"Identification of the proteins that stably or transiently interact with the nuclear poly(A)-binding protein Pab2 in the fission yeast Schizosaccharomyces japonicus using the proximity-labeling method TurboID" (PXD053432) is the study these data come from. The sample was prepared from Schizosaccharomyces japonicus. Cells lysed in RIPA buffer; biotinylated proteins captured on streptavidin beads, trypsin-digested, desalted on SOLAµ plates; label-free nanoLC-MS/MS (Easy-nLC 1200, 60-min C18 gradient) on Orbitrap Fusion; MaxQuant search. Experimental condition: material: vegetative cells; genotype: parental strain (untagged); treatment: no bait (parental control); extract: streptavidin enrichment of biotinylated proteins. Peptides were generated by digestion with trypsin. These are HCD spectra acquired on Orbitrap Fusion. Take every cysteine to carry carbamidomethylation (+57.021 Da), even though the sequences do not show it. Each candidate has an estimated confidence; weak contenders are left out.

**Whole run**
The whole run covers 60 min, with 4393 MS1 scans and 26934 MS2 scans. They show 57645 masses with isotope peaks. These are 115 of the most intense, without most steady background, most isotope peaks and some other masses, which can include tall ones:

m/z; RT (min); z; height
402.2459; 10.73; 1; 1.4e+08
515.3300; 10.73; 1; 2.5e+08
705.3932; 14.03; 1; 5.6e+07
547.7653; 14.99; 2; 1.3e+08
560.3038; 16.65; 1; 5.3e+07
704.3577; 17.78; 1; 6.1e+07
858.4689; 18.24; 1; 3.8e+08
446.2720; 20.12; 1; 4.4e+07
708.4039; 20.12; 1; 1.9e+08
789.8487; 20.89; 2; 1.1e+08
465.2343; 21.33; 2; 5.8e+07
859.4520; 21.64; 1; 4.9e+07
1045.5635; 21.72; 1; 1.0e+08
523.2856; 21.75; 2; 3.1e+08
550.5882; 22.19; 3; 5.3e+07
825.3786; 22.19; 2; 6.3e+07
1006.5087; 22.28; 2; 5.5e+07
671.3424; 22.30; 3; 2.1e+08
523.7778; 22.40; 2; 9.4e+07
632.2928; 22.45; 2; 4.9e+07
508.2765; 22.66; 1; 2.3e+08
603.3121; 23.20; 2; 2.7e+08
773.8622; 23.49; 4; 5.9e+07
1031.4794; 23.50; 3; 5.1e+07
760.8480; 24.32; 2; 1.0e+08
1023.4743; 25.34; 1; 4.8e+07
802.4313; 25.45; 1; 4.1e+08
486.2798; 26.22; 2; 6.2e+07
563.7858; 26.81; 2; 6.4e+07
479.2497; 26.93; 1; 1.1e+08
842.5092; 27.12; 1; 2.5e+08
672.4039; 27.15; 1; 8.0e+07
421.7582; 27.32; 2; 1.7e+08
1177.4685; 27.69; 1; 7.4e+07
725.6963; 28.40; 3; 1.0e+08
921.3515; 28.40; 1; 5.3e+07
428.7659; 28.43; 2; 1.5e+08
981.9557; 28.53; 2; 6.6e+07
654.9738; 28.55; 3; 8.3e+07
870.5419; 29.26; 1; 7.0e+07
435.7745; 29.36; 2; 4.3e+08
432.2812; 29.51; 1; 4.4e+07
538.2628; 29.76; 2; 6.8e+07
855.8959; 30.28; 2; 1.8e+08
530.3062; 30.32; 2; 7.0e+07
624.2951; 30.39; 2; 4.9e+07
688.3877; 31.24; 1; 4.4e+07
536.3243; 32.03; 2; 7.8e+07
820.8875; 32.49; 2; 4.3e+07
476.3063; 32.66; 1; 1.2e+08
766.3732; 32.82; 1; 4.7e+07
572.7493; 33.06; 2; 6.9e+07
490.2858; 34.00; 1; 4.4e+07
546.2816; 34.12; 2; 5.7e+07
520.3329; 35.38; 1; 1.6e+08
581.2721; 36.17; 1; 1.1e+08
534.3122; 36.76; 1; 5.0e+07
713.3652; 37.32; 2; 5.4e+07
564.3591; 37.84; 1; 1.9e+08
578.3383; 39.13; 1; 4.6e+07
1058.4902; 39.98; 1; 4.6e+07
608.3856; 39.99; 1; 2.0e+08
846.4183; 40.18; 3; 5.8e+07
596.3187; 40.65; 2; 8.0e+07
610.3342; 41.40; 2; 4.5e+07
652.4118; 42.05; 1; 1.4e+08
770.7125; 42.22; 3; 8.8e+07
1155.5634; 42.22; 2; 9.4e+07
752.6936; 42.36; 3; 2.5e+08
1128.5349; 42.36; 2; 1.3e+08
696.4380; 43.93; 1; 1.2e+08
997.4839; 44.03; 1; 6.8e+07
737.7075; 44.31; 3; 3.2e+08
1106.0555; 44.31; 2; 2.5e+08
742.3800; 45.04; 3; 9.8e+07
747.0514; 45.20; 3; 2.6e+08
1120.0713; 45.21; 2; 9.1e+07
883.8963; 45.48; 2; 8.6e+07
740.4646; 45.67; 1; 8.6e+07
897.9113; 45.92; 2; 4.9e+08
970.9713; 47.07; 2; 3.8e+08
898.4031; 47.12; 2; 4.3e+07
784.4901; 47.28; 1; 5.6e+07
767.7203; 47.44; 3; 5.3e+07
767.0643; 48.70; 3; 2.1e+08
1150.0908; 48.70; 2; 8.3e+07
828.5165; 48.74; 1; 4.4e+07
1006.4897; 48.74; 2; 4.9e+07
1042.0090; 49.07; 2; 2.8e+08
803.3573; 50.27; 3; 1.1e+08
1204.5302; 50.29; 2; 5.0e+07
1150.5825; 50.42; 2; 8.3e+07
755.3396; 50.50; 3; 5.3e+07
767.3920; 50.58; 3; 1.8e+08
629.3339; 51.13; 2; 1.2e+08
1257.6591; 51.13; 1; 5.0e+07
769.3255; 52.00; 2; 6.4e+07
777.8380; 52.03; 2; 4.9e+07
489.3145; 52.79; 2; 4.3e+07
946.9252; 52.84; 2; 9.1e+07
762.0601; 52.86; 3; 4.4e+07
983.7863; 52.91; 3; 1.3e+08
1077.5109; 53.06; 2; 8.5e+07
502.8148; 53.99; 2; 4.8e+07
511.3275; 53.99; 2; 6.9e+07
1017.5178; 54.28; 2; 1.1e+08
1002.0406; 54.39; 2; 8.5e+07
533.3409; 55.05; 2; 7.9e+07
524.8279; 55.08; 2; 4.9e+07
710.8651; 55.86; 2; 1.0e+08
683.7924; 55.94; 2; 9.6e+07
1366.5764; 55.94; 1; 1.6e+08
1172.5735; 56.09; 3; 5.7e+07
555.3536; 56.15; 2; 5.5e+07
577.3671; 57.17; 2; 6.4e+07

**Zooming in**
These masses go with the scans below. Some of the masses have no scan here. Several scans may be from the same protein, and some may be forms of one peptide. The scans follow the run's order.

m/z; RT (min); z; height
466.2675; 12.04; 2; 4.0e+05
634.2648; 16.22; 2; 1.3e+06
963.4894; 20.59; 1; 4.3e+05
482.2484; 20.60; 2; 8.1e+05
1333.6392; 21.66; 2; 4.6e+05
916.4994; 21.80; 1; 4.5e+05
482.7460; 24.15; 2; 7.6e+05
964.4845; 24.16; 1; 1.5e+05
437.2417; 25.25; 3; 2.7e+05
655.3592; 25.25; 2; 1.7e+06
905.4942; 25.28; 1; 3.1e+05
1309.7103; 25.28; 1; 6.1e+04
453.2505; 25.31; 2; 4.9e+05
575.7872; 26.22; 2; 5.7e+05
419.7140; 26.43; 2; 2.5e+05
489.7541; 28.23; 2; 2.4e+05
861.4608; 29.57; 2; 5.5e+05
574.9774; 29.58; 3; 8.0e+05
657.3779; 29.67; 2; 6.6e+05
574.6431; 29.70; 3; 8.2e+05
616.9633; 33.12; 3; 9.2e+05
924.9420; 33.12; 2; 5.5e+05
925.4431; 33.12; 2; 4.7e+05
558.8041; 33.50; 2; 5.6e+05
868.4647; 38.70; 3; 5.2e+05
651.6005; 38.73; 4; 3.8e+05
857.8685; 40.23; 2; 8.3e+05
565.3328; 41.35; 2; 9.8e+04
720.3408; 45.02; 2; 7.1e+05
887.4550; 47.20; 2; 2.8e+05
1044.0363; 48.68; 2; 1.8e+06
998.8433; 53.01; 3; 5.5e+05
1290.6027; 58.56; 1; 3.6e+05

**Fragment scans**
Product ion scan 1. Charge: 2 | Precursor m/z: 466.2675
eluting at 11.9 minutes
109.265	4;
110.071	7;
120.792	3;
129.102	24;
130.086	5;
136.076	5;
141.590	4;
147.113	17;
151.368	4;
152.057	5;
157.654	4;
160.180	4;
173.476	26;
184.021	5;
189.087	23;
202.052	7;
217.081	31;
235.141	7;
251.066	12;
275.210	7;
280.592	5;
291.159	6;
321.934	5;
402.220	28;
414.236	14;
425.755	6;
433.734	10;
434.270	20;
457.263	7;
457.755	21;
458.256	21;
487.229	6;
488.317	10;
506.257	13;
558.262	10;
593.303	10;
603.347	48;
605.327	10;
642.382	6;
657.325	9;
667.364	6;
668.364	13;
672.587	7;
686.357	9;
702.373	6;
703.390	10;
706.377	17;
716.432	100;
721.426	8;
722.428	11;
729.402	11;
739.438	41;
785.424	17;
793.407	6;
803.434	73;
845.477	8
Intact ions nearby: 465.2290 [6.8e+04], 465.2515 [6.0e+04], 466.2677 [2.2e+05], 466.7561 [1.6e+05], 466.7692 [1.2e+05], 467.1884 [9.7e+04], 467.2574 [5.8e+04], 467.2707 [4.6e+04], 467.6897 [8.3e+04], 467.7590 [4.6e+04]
Ion assignments:
- y1, 147.113
- y6, 706.377
- y7, 803.434
- y7 2+, 402.220
- b6, 686.357
- b7, 785.424
- y1-H2O, 129.102
- y1-NH3, 130.086
- y6-CH4SO, 642.382
- y7-CH4SO, 739.438
- b7-CH4SO, 721.426
- parent-CH4SO 2+, 434.270
- parent-H2O 2+, 457.263
- parent-NH3 2+, 457.755
- PLM(ox)EA internal, 558.262
- PLM(ox)EAV internal, 657.325
- parent-NH3 2+ M+1, 458.256
Candidate: KPLM(ox)EAVK (high, 85%) / other (very low, 15%)
Source protein: ATP-dependent 6-phosphofructokinase (pfk1, B6JW37)
Likely interfering peptide: SEIDNVKK, charge 2, m/z 466.76; its peaks: b2 217.081, y2 275.210, y4 488.317, y5 603.347, y6 716.432, y7 845.477

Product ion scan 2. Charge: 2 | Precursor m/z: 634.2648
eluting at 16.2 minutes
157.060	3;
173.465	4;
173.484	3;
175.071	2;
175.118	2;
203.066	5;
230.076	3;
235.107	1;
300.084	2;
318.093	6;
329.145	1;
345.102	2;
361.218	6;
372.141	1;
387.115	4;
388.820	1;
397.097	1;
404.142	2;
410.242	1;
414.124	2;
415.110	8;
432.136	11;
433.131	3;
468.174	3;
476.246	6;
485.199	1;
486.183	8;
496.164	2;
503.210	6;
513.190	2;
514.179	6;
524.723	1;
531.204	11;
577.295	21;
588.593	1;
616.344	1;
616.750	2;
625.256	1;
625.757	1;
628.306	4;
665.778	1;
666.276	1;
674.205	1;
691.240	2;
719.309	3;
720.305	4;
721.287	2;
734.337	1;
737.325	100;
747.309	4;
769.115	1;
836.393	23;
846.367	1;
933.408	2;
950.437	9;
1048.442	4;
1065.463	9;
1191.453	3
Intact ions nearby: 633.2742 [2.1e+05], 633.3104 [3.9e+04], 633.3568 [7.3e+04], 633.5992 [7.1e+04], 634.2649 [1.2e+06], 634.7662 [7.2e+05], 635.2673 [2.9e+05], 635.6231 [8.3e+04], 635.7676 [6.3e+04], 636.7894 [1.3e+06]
Ion assignments:
- y1, 175.118
- y3, 361.218
- y4, 476.246
- y5, 577.295
- y6, 737.325
- y7, 836.393
- y8, 950.437
- y9, 1065.463
- b2, 203.066
- b3, 318.093
- b4, 432.136
- b5, 531.204
- b6, 691.240
- y6-H2O, 719.309
- y8-NH3, 933.408
- y9-NH3, 1048.442
- y9-NH3 2+, 524.723
- b3-H2O, 300.084
- b4-H2O, 414.124
- b4-NH3, 415.110
- b5-H2O, 513.190
- b5-NH3, 514.179
- b6-NH3, 674.205
- a2, 175.071
- a4, 404.142
- a5, 503.210
- parent-H2O 2+, 625.256
- parent-NH3 2+, 625.757
- DN internal, 230.076
- DNV internal, 329.145
- DDN internal, 345.102
Candidate: SDDNVCTDSVR (very high, 99%)
Source protein: ATP-dependent 6-phosphofructokinase (pfk1, B6JW37)

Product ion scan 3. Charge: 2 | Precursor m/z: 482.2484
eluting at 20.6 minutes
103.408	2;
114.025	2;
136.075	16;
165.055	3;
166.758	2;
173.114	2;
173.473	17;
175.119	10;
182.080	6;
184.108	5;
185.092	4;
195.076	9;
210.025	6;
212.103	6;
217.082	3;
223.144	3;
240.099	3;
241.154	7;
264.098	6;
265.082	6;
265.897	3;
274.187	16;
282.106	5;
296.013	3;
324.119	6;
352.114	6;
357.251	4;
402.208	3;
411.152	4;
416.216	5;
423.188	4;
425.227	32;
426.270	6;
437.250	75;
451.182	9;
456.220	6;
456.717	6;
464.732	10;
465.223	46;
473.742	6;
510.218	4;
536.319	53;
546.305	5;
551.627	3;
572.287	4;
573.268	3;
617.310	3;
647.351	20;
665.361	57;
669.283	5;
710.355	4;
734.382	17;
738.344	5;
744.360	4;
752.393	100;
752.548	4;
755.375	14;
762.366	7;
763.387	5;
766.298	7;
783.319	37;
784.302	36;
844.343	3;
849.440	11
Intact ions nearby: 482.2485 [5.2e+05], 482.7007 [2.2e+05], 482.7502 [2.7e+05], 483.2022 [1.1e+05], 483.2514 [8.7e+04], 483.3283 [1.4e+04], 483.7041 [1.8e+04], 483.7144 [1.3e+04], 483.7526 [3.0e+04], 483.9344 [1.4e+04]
Ion assignments:
- y1, 175.119
- y2, 274.187
- y3, 437.250
- y4, 536.319
- y5, 665.361
- y6, 752.393
- y7, 849.440
- y7 2+, 425.227
- b2, 212.103
- y5-H2O, 647.351
- y6-H2O, 734.382
- b2-NH3, 195.076
- b3-NH3, 282.106
- b4-NH3, 411.152
- b5-NH3, 510.218
- a2, 184.108
- PS internal, 185.092
- SE internal, 217.082
- immonium Y, 136.075
Candidate: NPSEVYVR (very high, 99%)
Source protein: ATP-dependent 6-phosphofructokinase (pfk1, B6JW37)

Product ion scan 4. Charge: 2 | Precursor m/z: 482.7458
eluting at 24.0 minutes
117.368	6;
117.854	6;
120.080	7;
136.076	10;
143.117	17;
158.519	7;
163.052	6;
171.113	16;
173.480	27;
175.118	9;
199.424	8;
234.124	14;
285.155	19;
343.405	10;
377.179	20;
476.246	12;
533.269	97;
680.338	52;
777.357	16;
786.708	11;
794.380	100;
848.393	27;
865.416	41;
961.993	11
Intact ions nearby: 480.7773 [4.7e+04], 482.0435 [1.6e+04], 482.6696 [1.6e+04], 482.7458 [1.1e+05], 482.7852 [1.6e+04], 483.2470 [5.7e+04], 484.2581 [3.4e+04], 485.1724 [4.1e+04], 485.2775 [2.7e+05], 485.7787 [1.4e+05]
Ion assignments:
- y1, 175.118
- y3, 377.179
- y4, 476.246
- y5, 533.269
- y6, 680.338
- y7, 794.380
- y8, 865.416
- b2, 171.113
- b3, 285.155
- y7-NH3, 777.357
- y8-NH3, 848.393
- a2, 143.117
- immonium F, 120.080
Candidate: VANFGVSDR (very high, 99%)
Source protein: ATP-dependent 6-phosphofructokinase (pfk1, B6JW37)

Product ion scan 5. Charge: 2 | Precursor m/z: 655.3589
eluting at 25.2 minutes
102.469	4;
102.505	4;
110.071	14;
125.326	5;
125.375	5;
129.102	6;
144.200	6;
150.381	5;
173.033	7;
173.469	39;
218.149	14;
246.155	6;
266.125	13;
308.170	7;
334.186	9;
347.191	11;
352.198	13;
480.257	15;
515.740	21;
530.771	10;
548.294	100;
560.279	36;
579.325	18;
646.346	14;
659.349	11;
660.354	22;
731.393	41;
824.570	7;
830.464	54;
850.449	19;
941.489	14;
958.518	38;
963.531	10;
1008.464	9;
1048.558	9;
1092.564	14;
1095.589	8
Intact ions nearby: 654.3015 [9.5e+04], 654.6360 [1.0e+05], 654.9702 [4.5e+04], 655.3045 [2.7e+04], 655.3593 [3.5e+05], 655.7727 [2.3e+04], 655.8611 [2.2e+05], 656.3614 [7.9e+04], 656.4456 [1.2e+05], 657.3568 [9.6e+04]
Ion assignments:
- y2, 218.149
- y3, 347.191
- y6, 660.354
- y7, 731.393
- y8, 830.464
- y9, 958.518
- y10, 1095.589
- y10 2+, 548.294
- b3, 352.198
- b4, 480.257
- b5, 579.325
- b8, 850.449
- b9, 963.531
- b10, 1092.564
- y1-H2O, 129.102
- y9-NH3, 941.489
- b3-H2O, 334.186
- parent-H2O 2+, 646.346
- HQ internal, 266.125
- immonium H, 110.071
Candidate: LTHQVAEAIEAK (very high, 99%)
Source protein: ATP-dependent 6-phosphofructokinase (pfk1, B6JW37)

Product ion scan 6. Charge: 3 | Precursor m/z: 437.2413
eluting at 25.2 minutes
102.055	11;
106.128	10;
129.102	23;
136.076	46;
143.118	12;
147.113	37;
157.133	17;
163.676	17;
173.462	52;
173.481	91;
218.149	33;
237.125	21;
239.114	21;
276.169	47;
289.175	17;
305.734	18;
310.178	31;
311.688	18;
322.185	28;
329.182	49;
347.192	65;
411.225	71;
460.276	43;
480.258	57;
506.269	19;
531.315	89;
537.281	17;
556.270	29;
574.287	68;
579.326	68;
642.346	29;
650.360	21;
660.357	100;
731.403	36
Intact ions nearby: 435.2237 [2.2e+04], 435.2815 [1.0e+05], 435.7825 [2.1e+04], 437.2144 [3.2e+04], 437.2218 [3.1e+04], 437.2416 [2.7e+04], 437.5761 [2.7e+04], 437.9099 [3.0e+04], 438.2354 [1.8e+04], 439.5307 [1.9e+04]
Same neutral mass as scan 5, in a different charge state and at about the same time. Recurring here: scan 5's b4, b5, y2, y3, y6 and y7.
Ion assignments:
- y1, 147.113
- y2, 218.149
- y3, 347.192
- y4, 460.276
- y5, 531.315
- y6, 660.357
- y7, 731.403
- b4, 480.258
- b5, 579.326
- b6, 650.360
- y1-H2O, 129.102
- y3-H2O, 329.182
- y6-H2O, 642.346
- TH internal, 239.114
- immonium E, 102.055
Candidate: LTHQVAEAIEAK (very high, 99%)
Source protein: ATP-dependent 6-phosphofructokinase (pfk1, B6JW37)

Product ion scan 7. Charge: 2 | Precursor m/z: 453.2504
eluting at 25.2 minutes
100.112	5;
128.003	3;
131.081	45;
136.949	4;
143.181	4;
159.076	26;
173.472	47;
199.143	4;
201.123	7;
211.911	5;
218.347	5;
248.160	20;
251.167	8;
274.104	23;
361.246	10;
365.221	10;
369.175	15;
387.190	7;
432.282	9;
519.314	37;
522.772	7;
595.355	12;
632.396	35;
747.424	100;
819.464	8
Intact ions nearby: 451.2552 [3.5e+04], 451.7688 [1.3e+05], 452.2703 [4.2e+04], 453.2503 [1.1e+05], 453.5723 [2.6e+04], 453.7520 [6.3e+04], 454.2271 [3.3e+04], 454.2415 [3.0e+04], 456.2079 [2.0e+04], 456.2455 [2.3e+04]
Ion assignments:
- y2, 248.160
- y3, 361.246
- y4, 432.282
- y5, 519.314
- y6, 632.396
- y7, 747.424
- b2, 159.076
- b3, 274.104
- b4, 387.190
- b4-H2O, 369.175
- a2, 131.081
- LS internal, 201.123
Candidate: SADLSAITK (very high, 99%)
Source protein: ATP-dependent 6-phosphofructokinase (pfk1, B6JW37)

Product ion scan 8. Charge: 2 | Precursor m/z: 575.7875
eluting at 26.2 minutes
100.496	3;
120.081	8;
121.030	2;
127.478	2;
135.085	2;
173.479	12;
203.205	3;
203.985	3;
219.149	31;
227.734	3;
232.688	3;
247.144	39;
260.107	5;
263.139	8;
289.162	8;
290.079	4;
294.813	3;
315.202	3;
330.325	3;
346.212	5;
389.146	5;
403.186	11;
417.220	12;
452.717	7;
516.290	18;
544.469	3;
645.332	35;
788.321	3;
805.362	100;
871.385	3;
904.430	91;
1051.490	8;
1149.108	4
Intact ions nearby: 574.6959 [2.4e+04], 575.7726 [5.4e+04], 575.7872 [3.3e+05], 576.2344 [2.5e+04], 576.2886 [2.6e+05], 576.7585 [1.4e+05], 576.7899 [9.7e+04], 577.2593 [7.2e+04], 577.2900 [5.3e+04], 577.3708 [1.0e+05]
Ion assignments:
- y3, 289.162
- y4, 417.220
- y5, 516.290
- y6, 645.332
- y7, 805.362
- y7 2+, 403.186
- y8, 904.430
- y8 2+, 452.717
- y9, 1051.490
- b2, 247.144
- b3, 346.212
- a2, 219.149
- VC internal, 260.107
- CE internal, 290.079
- VCE internal, 389.146
- immonium F, 120.081
Candidate: VFVCEVQGGR (very high, 99%)
Source protein: ATP-dependent 6-phosphofructokinase (pfk1, B6JW37)

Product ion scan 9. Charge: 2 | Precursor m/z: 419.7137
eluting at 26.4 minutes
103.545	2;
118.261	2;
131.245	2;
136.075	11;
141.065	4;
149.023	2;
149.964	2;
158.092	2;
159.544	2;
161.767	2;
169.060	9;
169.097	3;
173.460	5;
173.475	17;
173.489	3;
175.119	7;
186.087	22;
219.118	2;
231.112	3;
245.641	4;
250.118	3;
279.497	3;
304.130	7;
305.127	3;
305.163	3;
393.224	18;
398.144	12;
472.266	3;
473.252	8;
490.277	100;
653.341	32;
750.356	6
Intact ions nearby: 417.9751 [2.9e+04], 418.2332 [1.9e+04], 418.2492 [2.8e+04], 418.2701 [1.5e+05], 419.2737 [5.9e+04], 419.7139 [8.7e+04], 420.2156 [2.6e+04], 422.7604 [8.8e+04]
Ion assignments:
- y1, 175.119
- y3, 393.224
- y4, 490.277
- y4 2+, 245.641
- y5, 653.341
- b2, 186.087
- y2-NH3, 305.163
- y4-H2O, 472.266
- y4-NH3, 473.252
- y6-NH3, 750.356
- b2-NH3, 169.060
- a2, 158.092
- PA internal, 169.097
- immonium Y, 136.075
Candidate: ANYPAFR (very high, 98%)
Source protein: ATP-dependent 6-phosphofructokinase (pfk1, B6JW37)

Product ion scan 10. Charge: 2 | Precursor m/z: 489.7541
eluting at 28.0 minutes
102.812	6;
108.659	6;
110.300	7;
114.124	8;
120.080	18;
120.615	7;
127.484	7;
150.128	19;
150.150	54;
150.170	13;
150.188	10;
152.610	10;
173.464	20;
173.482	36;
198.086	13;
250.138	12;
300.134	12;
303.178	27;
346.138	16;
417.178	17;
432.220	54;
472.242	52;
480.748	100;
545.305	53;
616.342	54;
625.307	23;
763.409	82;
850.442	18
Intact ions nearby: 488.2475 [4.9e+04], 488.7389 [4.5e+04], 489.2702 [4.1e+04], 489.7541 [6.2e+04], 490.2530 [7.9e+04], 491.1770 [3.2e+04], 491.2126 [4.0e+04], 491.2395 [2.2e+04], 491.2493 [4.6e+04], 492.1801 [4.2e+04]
Ion assignments:
- y3, 303.178
- y4, 432.220
- y5, 545.305
- y6, 616.342
- y7, 763.409
- y8, 850.442
- b2-H2O, 198.086
- b3-NH3, 346.138
- b4-NH3, 417.178
- parent-H2O 2+, 480.748
- immonium F, 120.080
Candidate: QSFALEAGR (very high, 99%)
Source protein: ATP-dependent 6-phosphofructokinase (pfk1, B6JW37)

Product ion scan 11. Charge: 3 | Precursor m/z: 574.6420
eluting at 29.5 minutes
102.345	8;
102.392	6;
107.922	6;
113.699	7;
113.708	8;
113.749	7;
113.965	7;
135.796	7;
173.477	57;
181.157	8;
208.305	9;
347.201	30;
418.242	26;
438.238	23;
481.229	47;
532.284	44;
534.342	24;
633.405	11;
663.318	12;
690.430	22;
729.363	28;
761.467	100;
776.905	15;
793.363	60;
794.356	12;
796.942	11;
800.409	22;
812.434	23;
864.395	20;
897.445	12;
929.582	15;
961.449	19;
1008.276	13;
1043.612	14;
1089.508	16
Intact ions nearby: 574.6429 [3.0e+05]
Ion assignments:
- y3, 347.201
- y4, 418.242
- y5, 532.284
- y8, 793.363
- y9, 864.395
- y10, 961.449
- y10 2+, 481.229
- y12, 1089.508
- y14 2+, 663.318
- b5, 534.342
- b6, 633.405
- b7, 690.430
- b8, 761.467
- b12, 1043.612
- y8-CH4SO, 729.363
Candidate: VAIIHVGAPAGGM(ox)NAATR (very high, 99%)
Source protein: ATP-dependent 6-phosphofructokinase (pfk1, B6JW37)

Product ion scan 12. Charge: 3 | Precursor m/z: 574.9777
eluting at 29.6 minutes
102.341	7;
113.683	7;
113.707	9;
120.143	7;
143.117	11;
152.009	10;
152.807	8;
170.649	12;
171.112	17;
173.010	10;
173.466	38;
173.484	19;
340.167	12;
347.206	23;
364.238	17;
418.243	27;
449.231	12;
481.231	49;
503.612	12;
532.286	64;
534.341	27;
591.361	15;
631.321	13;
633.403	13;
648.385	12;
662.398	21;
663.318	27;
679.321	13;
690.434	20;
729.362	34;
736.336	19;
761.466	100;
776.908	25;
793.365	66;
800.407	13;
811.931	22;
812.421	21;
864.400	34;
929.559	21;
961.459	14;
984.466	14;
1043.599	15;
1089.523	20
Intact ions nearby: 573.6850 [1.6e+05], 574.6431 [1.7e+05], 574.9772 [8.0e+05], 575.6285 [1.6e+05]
Ion assignments:
- y3, 347.206
- y4, 418.243
- y5, 532.286
- y6, 679.321
- y6 2+, 340.167
- y7, 736.336
- y8, 793.365
- y9, 864.400
- y10, 961.459
- y10 2+, 481.231
- y12, 1089.523
- y14 2+, 663.318
- y17 2+, 811.931
- b2, 171.112
- b5, 534.341
- b6, 633.403
- b7, 690.434
- b8, 761.466
- b10, 929.559
- b12, 1043.599
- y8-CH4SO, 729.362
- y9-CH4SO, 800.407
- y10-CH4SO 2+, 449.231
- y14-CH4SO 2+, 631.321
- a2, 143.117
- IIH internal, 364.238
Candidate: VAIIHVGAPAGGM(ox)NAATR via the M+1 peak (very high, 99%)
Source protein: ATP-dependent 6-phosphofructokinase (pfk1, B6JW37)

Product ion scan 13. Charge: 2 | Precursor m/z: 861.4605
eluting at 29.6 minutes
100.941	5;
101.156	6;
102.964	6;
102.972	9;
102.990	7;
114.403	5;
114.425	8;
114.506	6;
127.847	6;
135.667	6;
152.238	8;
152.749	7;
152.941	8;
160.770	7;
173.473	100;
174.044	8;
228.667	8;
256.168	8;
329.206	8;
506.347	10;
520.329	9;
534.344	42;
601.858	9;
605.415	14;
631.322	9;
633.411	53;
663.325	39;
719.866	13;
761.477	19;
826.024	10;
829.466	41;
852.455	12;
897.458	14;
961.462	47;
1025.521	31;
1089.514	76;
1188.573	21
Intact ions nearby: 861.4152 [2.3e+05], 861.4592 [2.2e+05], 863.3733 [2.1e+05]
The same neutral mass as scan 11, in a different charge state and at about the same time. The peaks in common include scan 11's b5, b6, b8, y10, y12 and y14 2+.
Ion assignments:
- y10, 961.462
- y12, 1089.514
- y13, 1188.573
- y14 2+, 663.325
- y15 2+, 719.866
- b5, 534.344
- b6, 633.411
- b8, 761.477
- y10-CH4SO, 897.458
- y12-CH4SO, 1025.521
- y14-CH4SO 2+, 631.322
- a5, 506.347
- a6, 605.415
- parent-CH4SO 2+, 829.466
- parent-H2O 2+, 852.455
Candidate: VAIIHVGAPAGGM(ox)NAATR (high, 90%)
Source protein: ATP-dependent 6-phosphofructokinase (pfk1, B6JW37)

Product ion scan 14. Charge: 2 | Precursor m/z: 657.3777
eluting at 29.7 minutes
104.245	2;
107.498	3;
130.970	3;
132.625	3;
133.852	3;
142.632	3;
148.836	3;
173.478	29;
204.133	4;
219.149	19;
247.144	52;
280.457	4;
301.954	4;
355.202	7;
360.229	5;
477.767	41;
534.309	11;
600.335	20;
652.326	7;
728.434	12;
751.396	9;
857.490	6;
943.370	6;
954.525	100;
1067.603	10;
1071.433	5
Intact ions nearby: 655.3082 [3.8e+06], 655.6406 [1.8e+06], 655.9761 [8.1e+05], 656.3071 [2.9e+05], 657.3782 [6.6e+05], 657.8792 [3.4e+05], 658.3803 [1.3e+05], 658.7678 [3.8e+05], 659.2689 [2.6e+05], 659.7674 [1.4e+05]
Ion assignments:
- y2, 204.133
- y6, 600.335
- y7, 728.434
- y9, 954.525
- y9 2+, 477.767
- y10, 1067.603
- y10 2+, 534.309
- b2, 247.144
- b3, 360.229
- a2, 219.149
- PEKPAE internal, 652.326
Candidate: VFIPEKPAEVGK (very high, 99%)
Source protein: ATP-dependent 6-phosphofructokinase (pfk1, B6JW37)

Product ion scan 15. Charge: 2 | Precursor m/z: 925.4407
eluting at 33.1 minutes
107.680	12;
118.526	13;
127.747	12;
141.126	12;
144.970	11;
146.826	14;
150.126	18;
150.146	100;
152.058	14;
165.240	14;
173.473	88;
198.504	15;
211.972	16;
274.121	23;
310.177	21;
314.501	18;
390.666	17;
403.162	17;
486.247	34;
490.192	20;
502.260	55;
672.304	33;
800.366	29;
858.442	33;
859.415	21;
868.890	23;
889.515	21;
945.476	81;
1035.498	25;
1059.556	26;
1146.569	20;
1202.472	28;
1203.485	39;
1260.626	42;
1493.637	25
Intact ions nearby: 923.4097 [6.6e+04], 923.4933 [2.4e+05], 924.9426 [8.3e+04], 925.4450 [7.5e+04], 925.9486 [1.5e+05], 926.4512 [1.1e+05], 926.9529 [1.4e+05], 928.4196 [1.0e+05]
Ion assignments:
- y4, 486.247
- y8, 858.442
- y9, 945.476
- y12, 1260.626
- b2, 274.121
- b3, 403.162
- b4, 490.192
Candidate: ICESVDSISSTAISHSR via the M+1 peak (high, 90%)
Source protein: ATP-dependent 6-phosphofructokinase (pfk1, B6JW37)

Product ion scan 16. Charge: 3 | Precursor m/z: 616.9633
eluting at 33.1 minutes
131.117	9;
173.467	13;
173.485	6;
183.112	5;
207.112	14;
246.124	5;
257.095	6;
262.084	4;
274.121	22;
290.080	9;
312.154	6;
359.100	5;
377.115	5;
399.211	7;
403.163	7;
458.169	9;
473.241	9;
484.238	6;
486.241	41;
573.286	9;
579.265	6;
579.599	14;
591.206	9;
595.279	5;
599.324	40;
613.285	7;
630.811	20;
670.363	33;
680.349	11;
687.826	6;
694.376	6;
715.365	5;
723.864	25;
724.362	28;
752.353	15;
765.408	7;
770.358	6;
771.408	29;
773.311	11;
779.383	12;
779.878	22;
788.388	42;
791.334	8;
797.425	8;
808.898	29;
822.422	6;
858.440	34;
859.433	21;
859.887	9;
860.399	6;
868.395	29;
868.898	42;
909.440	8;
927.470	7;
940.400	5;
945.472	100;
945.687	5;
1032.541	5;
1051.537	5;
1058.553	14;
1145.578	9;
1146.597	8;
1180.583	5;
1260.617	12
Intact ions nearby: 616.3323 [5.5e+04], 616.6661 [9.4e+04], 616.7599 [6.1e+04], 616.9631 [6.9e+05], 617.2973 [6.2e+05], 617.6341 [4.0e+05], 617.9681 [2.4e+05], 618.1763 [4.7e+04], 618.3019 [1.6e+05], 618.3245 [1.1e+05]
Ion assignments:
- y3, 399.211
- y4, 486.241
- y5, 599.324
- y6, 670.363
- y7, 771.408
- y8, 858.440
- y9, 945.472
- y9 2+, 473.241
- y10, 1058.553
- y11, 1145.578
- y12, 1260.617
- y12 2+, 630.811
- y13 2+, 680.349
- y14 2+, 723.864
- y15 2+, 788.388
- y16 2+, 868.395
- y16 3+, 579.265
- b2, 274.121
- b3, 403.163
- y9-H2O, 927.470
- y15-H2O 2+, 779.383
- y15-NH3 2+, 779.878
- y16-NH3 2+, 859.887
- b7-H2O, 773.311
- a2, 246.124
- CE-CO internal, 262.084
- CE internal, 290.080
- y14 2+ M+1, 724.362
- y16 2+ M+1, 868.898
Candidate: ICESVDSISSTAISHSR (very high, 99%)
Source protein: ATP-dependent 6-phosphofructokinase (pfk1, B6JW37)

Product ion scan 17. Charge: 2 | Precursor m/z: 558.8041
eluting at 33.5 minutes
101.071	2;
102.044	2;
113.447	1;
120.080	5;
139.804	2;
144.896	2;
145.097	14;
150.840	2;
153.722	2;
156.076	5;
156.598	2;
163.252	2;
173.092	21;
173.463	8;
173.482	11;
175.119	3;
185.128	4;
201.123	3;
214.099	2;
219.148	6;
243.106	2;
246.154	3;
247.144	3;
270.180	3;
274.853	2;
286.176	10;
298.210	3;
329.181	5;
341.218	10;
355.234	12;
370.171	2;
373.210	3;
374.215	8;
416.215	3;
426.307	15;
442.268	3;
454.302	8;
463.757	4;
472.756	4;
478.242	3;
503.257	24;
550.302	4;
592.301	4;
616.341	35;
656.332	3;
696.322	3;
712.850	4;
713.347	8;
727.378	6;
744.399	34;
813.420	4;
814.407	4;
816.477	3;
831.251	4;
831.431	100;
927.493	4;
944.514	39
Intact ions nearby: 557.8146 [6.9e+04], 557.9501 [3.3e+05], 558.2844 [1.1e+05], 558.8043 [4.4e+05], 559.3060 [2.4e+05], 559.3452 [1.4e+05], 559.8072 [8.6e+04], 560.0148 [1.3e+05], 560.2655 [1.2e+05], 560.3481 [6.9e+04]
Ion assignments:
- y1, 175.119
- y2, 246.154
- y3, 374.215
- y4, 503.257
- y5, 616.341
- y6, 744.399
- y7, 831.431
- y7 2+, 416.215
- y8, 944.514
- y8 2+, 472.756
- b2, 173.092
- b3, 286.176
- b4, 373.210
- y6-NH3, 727.378
- y7-H2O, 813.420
- y7-NH3, 814.407
- y8-NH3, 927.493
- y8-H2O 2+, 463.757
- a2, 145.097
- AL internal, 185.128
- LS internal, 201.123
- LSQ internal, 329.181
- LSQL internal, 442.268
- immonium Q, 101.071
Candidate: TALSQLEQAR (very high, 99%)
Source protein: ATP-dependent 6-phosphofructokinase (pfk1, B6JW37)

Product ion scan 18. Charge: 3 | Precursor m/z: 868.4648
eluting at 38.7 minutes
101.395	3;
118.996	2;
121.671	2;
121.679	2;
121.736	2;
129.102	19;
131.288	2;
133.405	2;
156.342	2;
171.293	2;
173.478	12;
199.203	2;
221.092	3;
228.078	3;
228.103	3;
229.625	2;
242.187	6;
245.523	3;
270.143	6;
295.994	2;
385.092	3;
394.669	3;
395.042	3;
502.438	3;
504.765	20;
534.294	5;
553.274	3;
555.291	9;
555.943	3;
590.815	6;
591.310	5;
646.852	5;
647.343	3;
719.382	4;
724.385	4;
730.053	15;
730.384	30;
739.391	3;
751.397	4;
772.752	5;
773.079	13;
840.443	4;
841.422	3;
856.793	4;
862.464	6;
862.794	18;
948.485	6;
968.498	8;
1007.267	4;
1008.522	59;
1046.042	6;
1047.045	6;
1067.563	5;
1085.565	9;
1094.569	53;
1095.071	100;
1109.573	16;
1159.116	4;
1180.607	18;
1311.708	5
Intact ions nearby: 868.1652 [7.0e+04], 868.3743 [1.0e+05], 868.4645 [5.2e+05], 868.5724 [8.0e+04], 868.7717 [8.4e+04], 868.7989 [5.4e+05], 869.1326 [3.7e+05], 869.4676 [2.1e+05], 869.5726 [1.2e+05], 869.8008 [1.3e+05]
Ion assignments:
- y6, 739.391
- y7, 840.443
- y9, 1008.522
- y9 2+, 504.765
- y10, 1109.573
- y10 2+, 555.291
- y11, 1180.607
- y11 2+, 590.815
- y12 2+, 647.343
- y14 2+, 719.382
- y21 2+, 1046.042
- y22 2+, 1094.569
- y23 3+, 772.752
- b10, 968.498
- b11, 1067.563
- b11 2+, 534.294
- y22-H2O 2+, 1085.565
- b3-H2O, 270.143
- b14-H2O 2+, 646.852
- parent-H2O 3+, 862.464
- parent-NH3 3+, 862.794
- IK internal, 242.187
- y22 2+ M+1, 1095.071
Candidate: SSIKPPVGSDVVSGIATPATHEAINR (high, 90%)
Source protein: ATP-dependent 6-phosphofructokinase (pfk1, B6JW37)

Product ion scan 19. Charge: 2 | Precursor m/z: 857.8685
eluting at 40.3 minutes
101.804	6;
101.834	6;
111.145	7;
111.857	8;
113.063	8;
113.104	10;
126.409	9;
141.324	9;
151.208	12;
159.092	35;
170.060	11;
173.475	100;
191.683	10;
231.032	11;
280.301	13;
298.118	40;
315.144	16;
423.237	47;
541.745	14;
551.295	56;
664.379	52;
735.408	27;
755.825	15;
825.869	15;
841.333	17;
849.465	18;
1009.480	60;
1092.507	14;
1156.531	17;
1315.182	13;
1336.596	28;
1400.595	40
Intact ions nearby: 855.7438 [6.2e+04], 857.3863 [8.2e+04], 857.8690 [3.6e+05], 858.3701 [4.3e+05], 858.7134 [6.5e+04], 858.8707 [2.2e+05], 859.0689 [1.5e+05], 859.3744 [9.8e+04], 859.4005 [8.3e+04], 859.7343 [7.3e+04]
Ion assignments:
- y3, 423.237
- y4, 551.295
- y5, 664.379
- y6, 735.408
- y7, 849.465
- y8, 1009.480
- y9, 1156.531
- y11, 1400.595
- b2, 315.144
- y11-CH4SO, 1336.596
- y12-H2O 2+, 755.825
- b2-NH3, 298.118
- parent-CH4SO 2+, 825.869
- immonium W, 159.092
Candidate: WQDEM(ox)CNALQTFR (very high, 99%)
Source protein: ATP-dependent 6-phosphofructokinase (pfk1, B6JW37)

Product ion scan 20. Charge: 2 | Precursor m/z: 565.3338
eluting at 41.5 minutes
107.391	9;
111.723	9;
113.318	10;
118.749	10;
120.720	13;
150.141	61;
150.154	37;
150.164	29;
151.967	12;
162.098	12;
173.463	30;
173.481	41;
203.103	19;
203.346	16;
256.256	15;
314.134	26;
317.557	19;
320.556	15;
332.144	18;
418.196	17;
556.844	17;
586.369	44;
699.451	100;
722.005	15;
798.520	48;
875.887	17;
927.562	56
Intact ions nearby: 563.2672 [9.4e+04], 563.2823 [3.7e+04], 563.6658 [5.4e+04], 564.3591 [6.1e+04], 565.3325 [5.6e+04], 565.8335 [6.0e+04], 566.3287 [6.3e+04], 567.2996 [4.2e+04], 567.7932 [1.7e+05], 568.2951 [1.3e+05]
Ion assignments:
- y5, 586.369
- y6, 699.451
- y7, 798.520
- y8, 927.562
- b2, 203.103
- b3, 332.144
- b3-H2O, 314.134
Candidate: TTEVIANIIR (high, 85%) / other (very low, 15%)
Source protein: ATP-dependent 6-phosphofructokinase (pfk1, B6JW37)

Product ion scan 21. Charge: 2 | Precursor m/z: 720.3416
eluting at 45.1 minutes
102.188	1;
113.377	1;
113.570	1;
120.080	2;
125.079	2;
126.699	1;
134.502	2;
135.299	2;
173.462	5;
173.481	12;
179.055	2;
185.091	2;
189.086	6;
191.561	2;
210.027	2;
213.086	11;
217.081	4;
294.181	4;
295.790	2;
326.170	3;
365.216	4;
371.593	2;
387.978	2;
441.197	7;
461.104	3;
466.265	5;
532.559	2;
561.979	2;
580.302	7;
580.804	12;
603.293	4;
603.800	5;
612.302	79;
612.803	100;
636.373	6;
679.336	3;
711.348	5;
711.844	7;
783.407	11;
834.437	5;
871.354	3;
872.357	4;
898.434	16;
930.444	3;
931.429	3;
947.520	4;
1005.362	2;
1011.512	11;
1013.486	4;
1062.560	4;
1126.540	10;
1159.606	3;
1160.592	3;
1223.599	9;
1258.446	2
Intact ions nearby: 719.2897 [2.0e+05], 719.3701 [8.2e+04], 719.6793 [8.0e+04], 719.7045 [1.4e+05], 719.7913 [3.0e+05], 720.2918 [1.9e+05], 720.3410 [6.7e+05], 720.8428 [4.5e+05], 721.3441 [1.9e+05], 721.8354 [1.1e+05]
Ion assignments:
- y2, 294.181
- y3, 365.216
- y4, 466.265
- y6, 636.373
- y7, 783.407
- y8, 898.434
- y9, 1011.512
- y10, 1126.540
- y11, 1223.599
- y11 2+, 612.302
- b2, 217.081
- y8-CH4SO, 834.437
- y9-CH4SO, 947.520
- y11-CH4SO 2+, 580.302
- y11-H2O 2+, 603.293
- a2, 189.086
- PD-CO internal, 185.091
- PD internal, 213.086
- PDL internal, 326.170
- PDLD internal, 441.197
- immonium F, 120.080
- y11-H2O 2+ M+1, 603.800
- y11 2+ M+1, 612.803
Candidate: DTPDLDM(ox)GLTAFK (very high, 99%)
Source protein: ATP-dependent 6-phosphofructokinase (pfk1, B6JW37)

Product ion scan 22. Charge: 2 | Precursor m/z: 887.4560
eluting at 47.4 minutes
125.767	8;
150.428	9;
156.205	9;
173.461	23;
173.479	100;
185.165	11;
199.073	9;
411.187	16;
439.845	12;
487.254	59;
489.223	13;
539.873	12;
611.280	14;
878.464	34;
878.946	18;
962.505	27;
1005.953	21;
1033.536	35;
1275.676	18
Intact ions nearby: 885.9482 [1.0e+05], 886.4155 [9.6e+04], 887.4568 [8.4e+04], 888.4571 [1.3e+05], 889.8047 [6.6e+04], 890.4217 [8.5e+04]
Ion assignments:
- y4, 487.254
- y8, 962.505
- y9, 1033.536
- y11, 1275.676
- b4-NH3, 411.187
- parent-H2O 2+, 878.464
- parent-NH3 2+, 878.946
Candidate: QLDAAEIAYQALPNEK (high, 90%)
Source protein: ATP-dependent 6-phosphofructokinase (pfk1, B6JW37)

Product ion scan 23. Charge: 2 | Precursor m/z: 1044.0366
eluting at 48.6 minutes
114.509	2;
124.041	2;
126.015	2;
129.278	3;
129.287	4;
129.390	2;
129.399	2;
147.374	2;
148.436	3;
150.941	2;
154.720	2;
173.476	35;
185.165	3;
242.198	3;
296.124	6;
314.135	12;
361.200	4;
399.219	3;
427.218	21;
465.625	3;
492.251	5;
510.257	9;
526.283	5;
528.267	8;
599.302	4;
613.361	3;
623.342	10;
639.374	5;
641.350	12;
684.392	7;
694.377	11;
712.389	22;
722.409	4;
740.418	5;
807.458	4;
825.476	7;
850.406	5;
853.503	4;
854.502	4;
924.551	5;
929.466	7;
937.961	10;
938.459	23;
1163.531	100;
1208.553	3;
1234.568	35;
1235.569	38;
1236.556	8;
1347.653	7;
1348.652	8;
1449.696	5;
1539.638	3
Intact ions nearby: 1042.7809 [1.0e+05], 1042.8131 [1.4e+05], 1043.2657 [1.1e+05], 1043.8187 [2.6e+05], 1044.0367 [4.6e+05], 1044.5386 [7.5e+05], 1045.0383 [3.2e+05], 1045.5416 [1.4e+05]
Ion assignments:
- y2, 361.200
- y7, 850.406
- y10, 1163.531
- y11, 1234.568
- y12, 1347.653
- y17 2+, 937.961
- b5, 526.283
- b6, 639.374
- b7, 740.418
- b8, 853.503
- b7-H2O, 722.409
- a2, 185.165
- PSE-H2O internal, 296.124
- PSE internal, 314.135
- PSEI internal, 427.218
- PSEIT internal, 528.267
- PSEITL internal, 641.350
- b8 M+1, 854.502
- y17 2+ M+1, 938.459
- y11 M+1, 1235.569
- y12 M+1, 1348.652
Candidate: LVPSEITLAPSESTATEWR (high, 90%)
Source protein: ATP-dependent 6-phosphofructokinase (pfk1, B6JW37)

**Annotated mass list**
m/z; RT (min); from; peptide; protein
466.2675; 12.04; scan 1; KPLM(ox)EAVK; pfk1
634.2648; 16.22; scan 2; SDDNVCTDSVR; pfk1
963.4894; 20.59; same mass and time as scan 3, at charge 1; NPSEVYVR; pfk1
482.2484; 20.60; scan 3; NPSEVYVR; pfk1
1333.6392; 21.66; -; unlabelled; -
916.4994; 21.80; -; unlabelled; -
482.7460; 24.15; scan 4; VANFGVSDR; pfk1
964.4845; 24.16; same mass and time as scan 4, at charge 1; VANFGVSDR; pfk1
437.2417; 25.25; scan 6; LTHQVAEAIEAK; pfk1
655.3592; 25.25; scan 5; LTHQVAEAIEAK; pfk1
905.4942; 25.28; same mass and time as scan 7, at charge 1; SADLSAITK; pfk1
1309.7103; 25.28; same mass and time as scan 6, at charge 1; LTHQVAEAIEAK; pfk1
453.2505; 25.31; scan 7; SADLSAITK; pfk1
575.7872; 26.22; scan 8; VFVCEVQGGR; pfk1
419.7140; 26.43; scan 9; ANYPAFR; pfk1
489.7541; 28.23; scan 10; QSFALEAGR; pfk1
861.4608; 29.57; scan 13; VAIIHVGAPAGGM(ox)NAATR; pfk1
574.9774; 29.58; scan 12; VAIIHVGAPAGGM(ox)NAATR via the M+1 peak; pfk1
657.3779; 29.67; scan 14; VFIPEKPAEVGK; pfk1
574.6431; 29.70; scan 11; VAIIHVGAPAGGM(ox)NAATR; pfk1
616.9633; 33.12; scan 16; ICESVDSISSTAISHSR; pfk1
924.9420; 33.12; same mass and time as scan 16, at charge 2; ICESVDSISSTAISHSR; pfk1
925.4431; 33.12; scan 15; ICESVDSISSTAISHSR via the M+1 peak; pfk1
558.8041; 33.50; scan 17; TALSQLEQAR; pfk1
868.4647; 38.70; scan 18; SSIKPPVGSDVVSGIATPATHEAINR; pfk1
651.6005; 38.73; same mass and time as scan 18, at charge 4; SSIKPPVGSDVVSGIATPATHEAINR; pfk1
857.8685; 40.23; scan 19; WQDEM(ox)CNALQTFR; pfk1
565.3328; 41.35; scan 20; TTEVIANIIR; pfk1
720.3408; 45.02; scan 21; DTPDLDM(ox)GLTAFK; pfk1
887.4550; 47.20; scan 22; QLDAAEIAYQALPNEK; pfk1
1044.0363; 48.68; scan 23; LVPSEITLAPSESTATEWR; pfk1
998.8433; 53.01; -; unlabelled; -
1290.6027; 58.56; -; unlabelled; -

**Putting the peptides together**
- Scans 1, 2, 3, 4, 5, 6, 7, 8, 9, 10, 11, 12, 13, 14, 15, 16, 17, 18, 19, 20, 21, 22 and 23: 19 peptides of ATP-dependent 6-phosphofructokinase (pfk1, B6JW37). These scans cover residues 37-56, 77-95, 105-137, 156-181, 364-380, 407-431, 526-545, 586-603, 656-668, 687-703, 751-760, 798-806 and 824-833 of its 942 residues.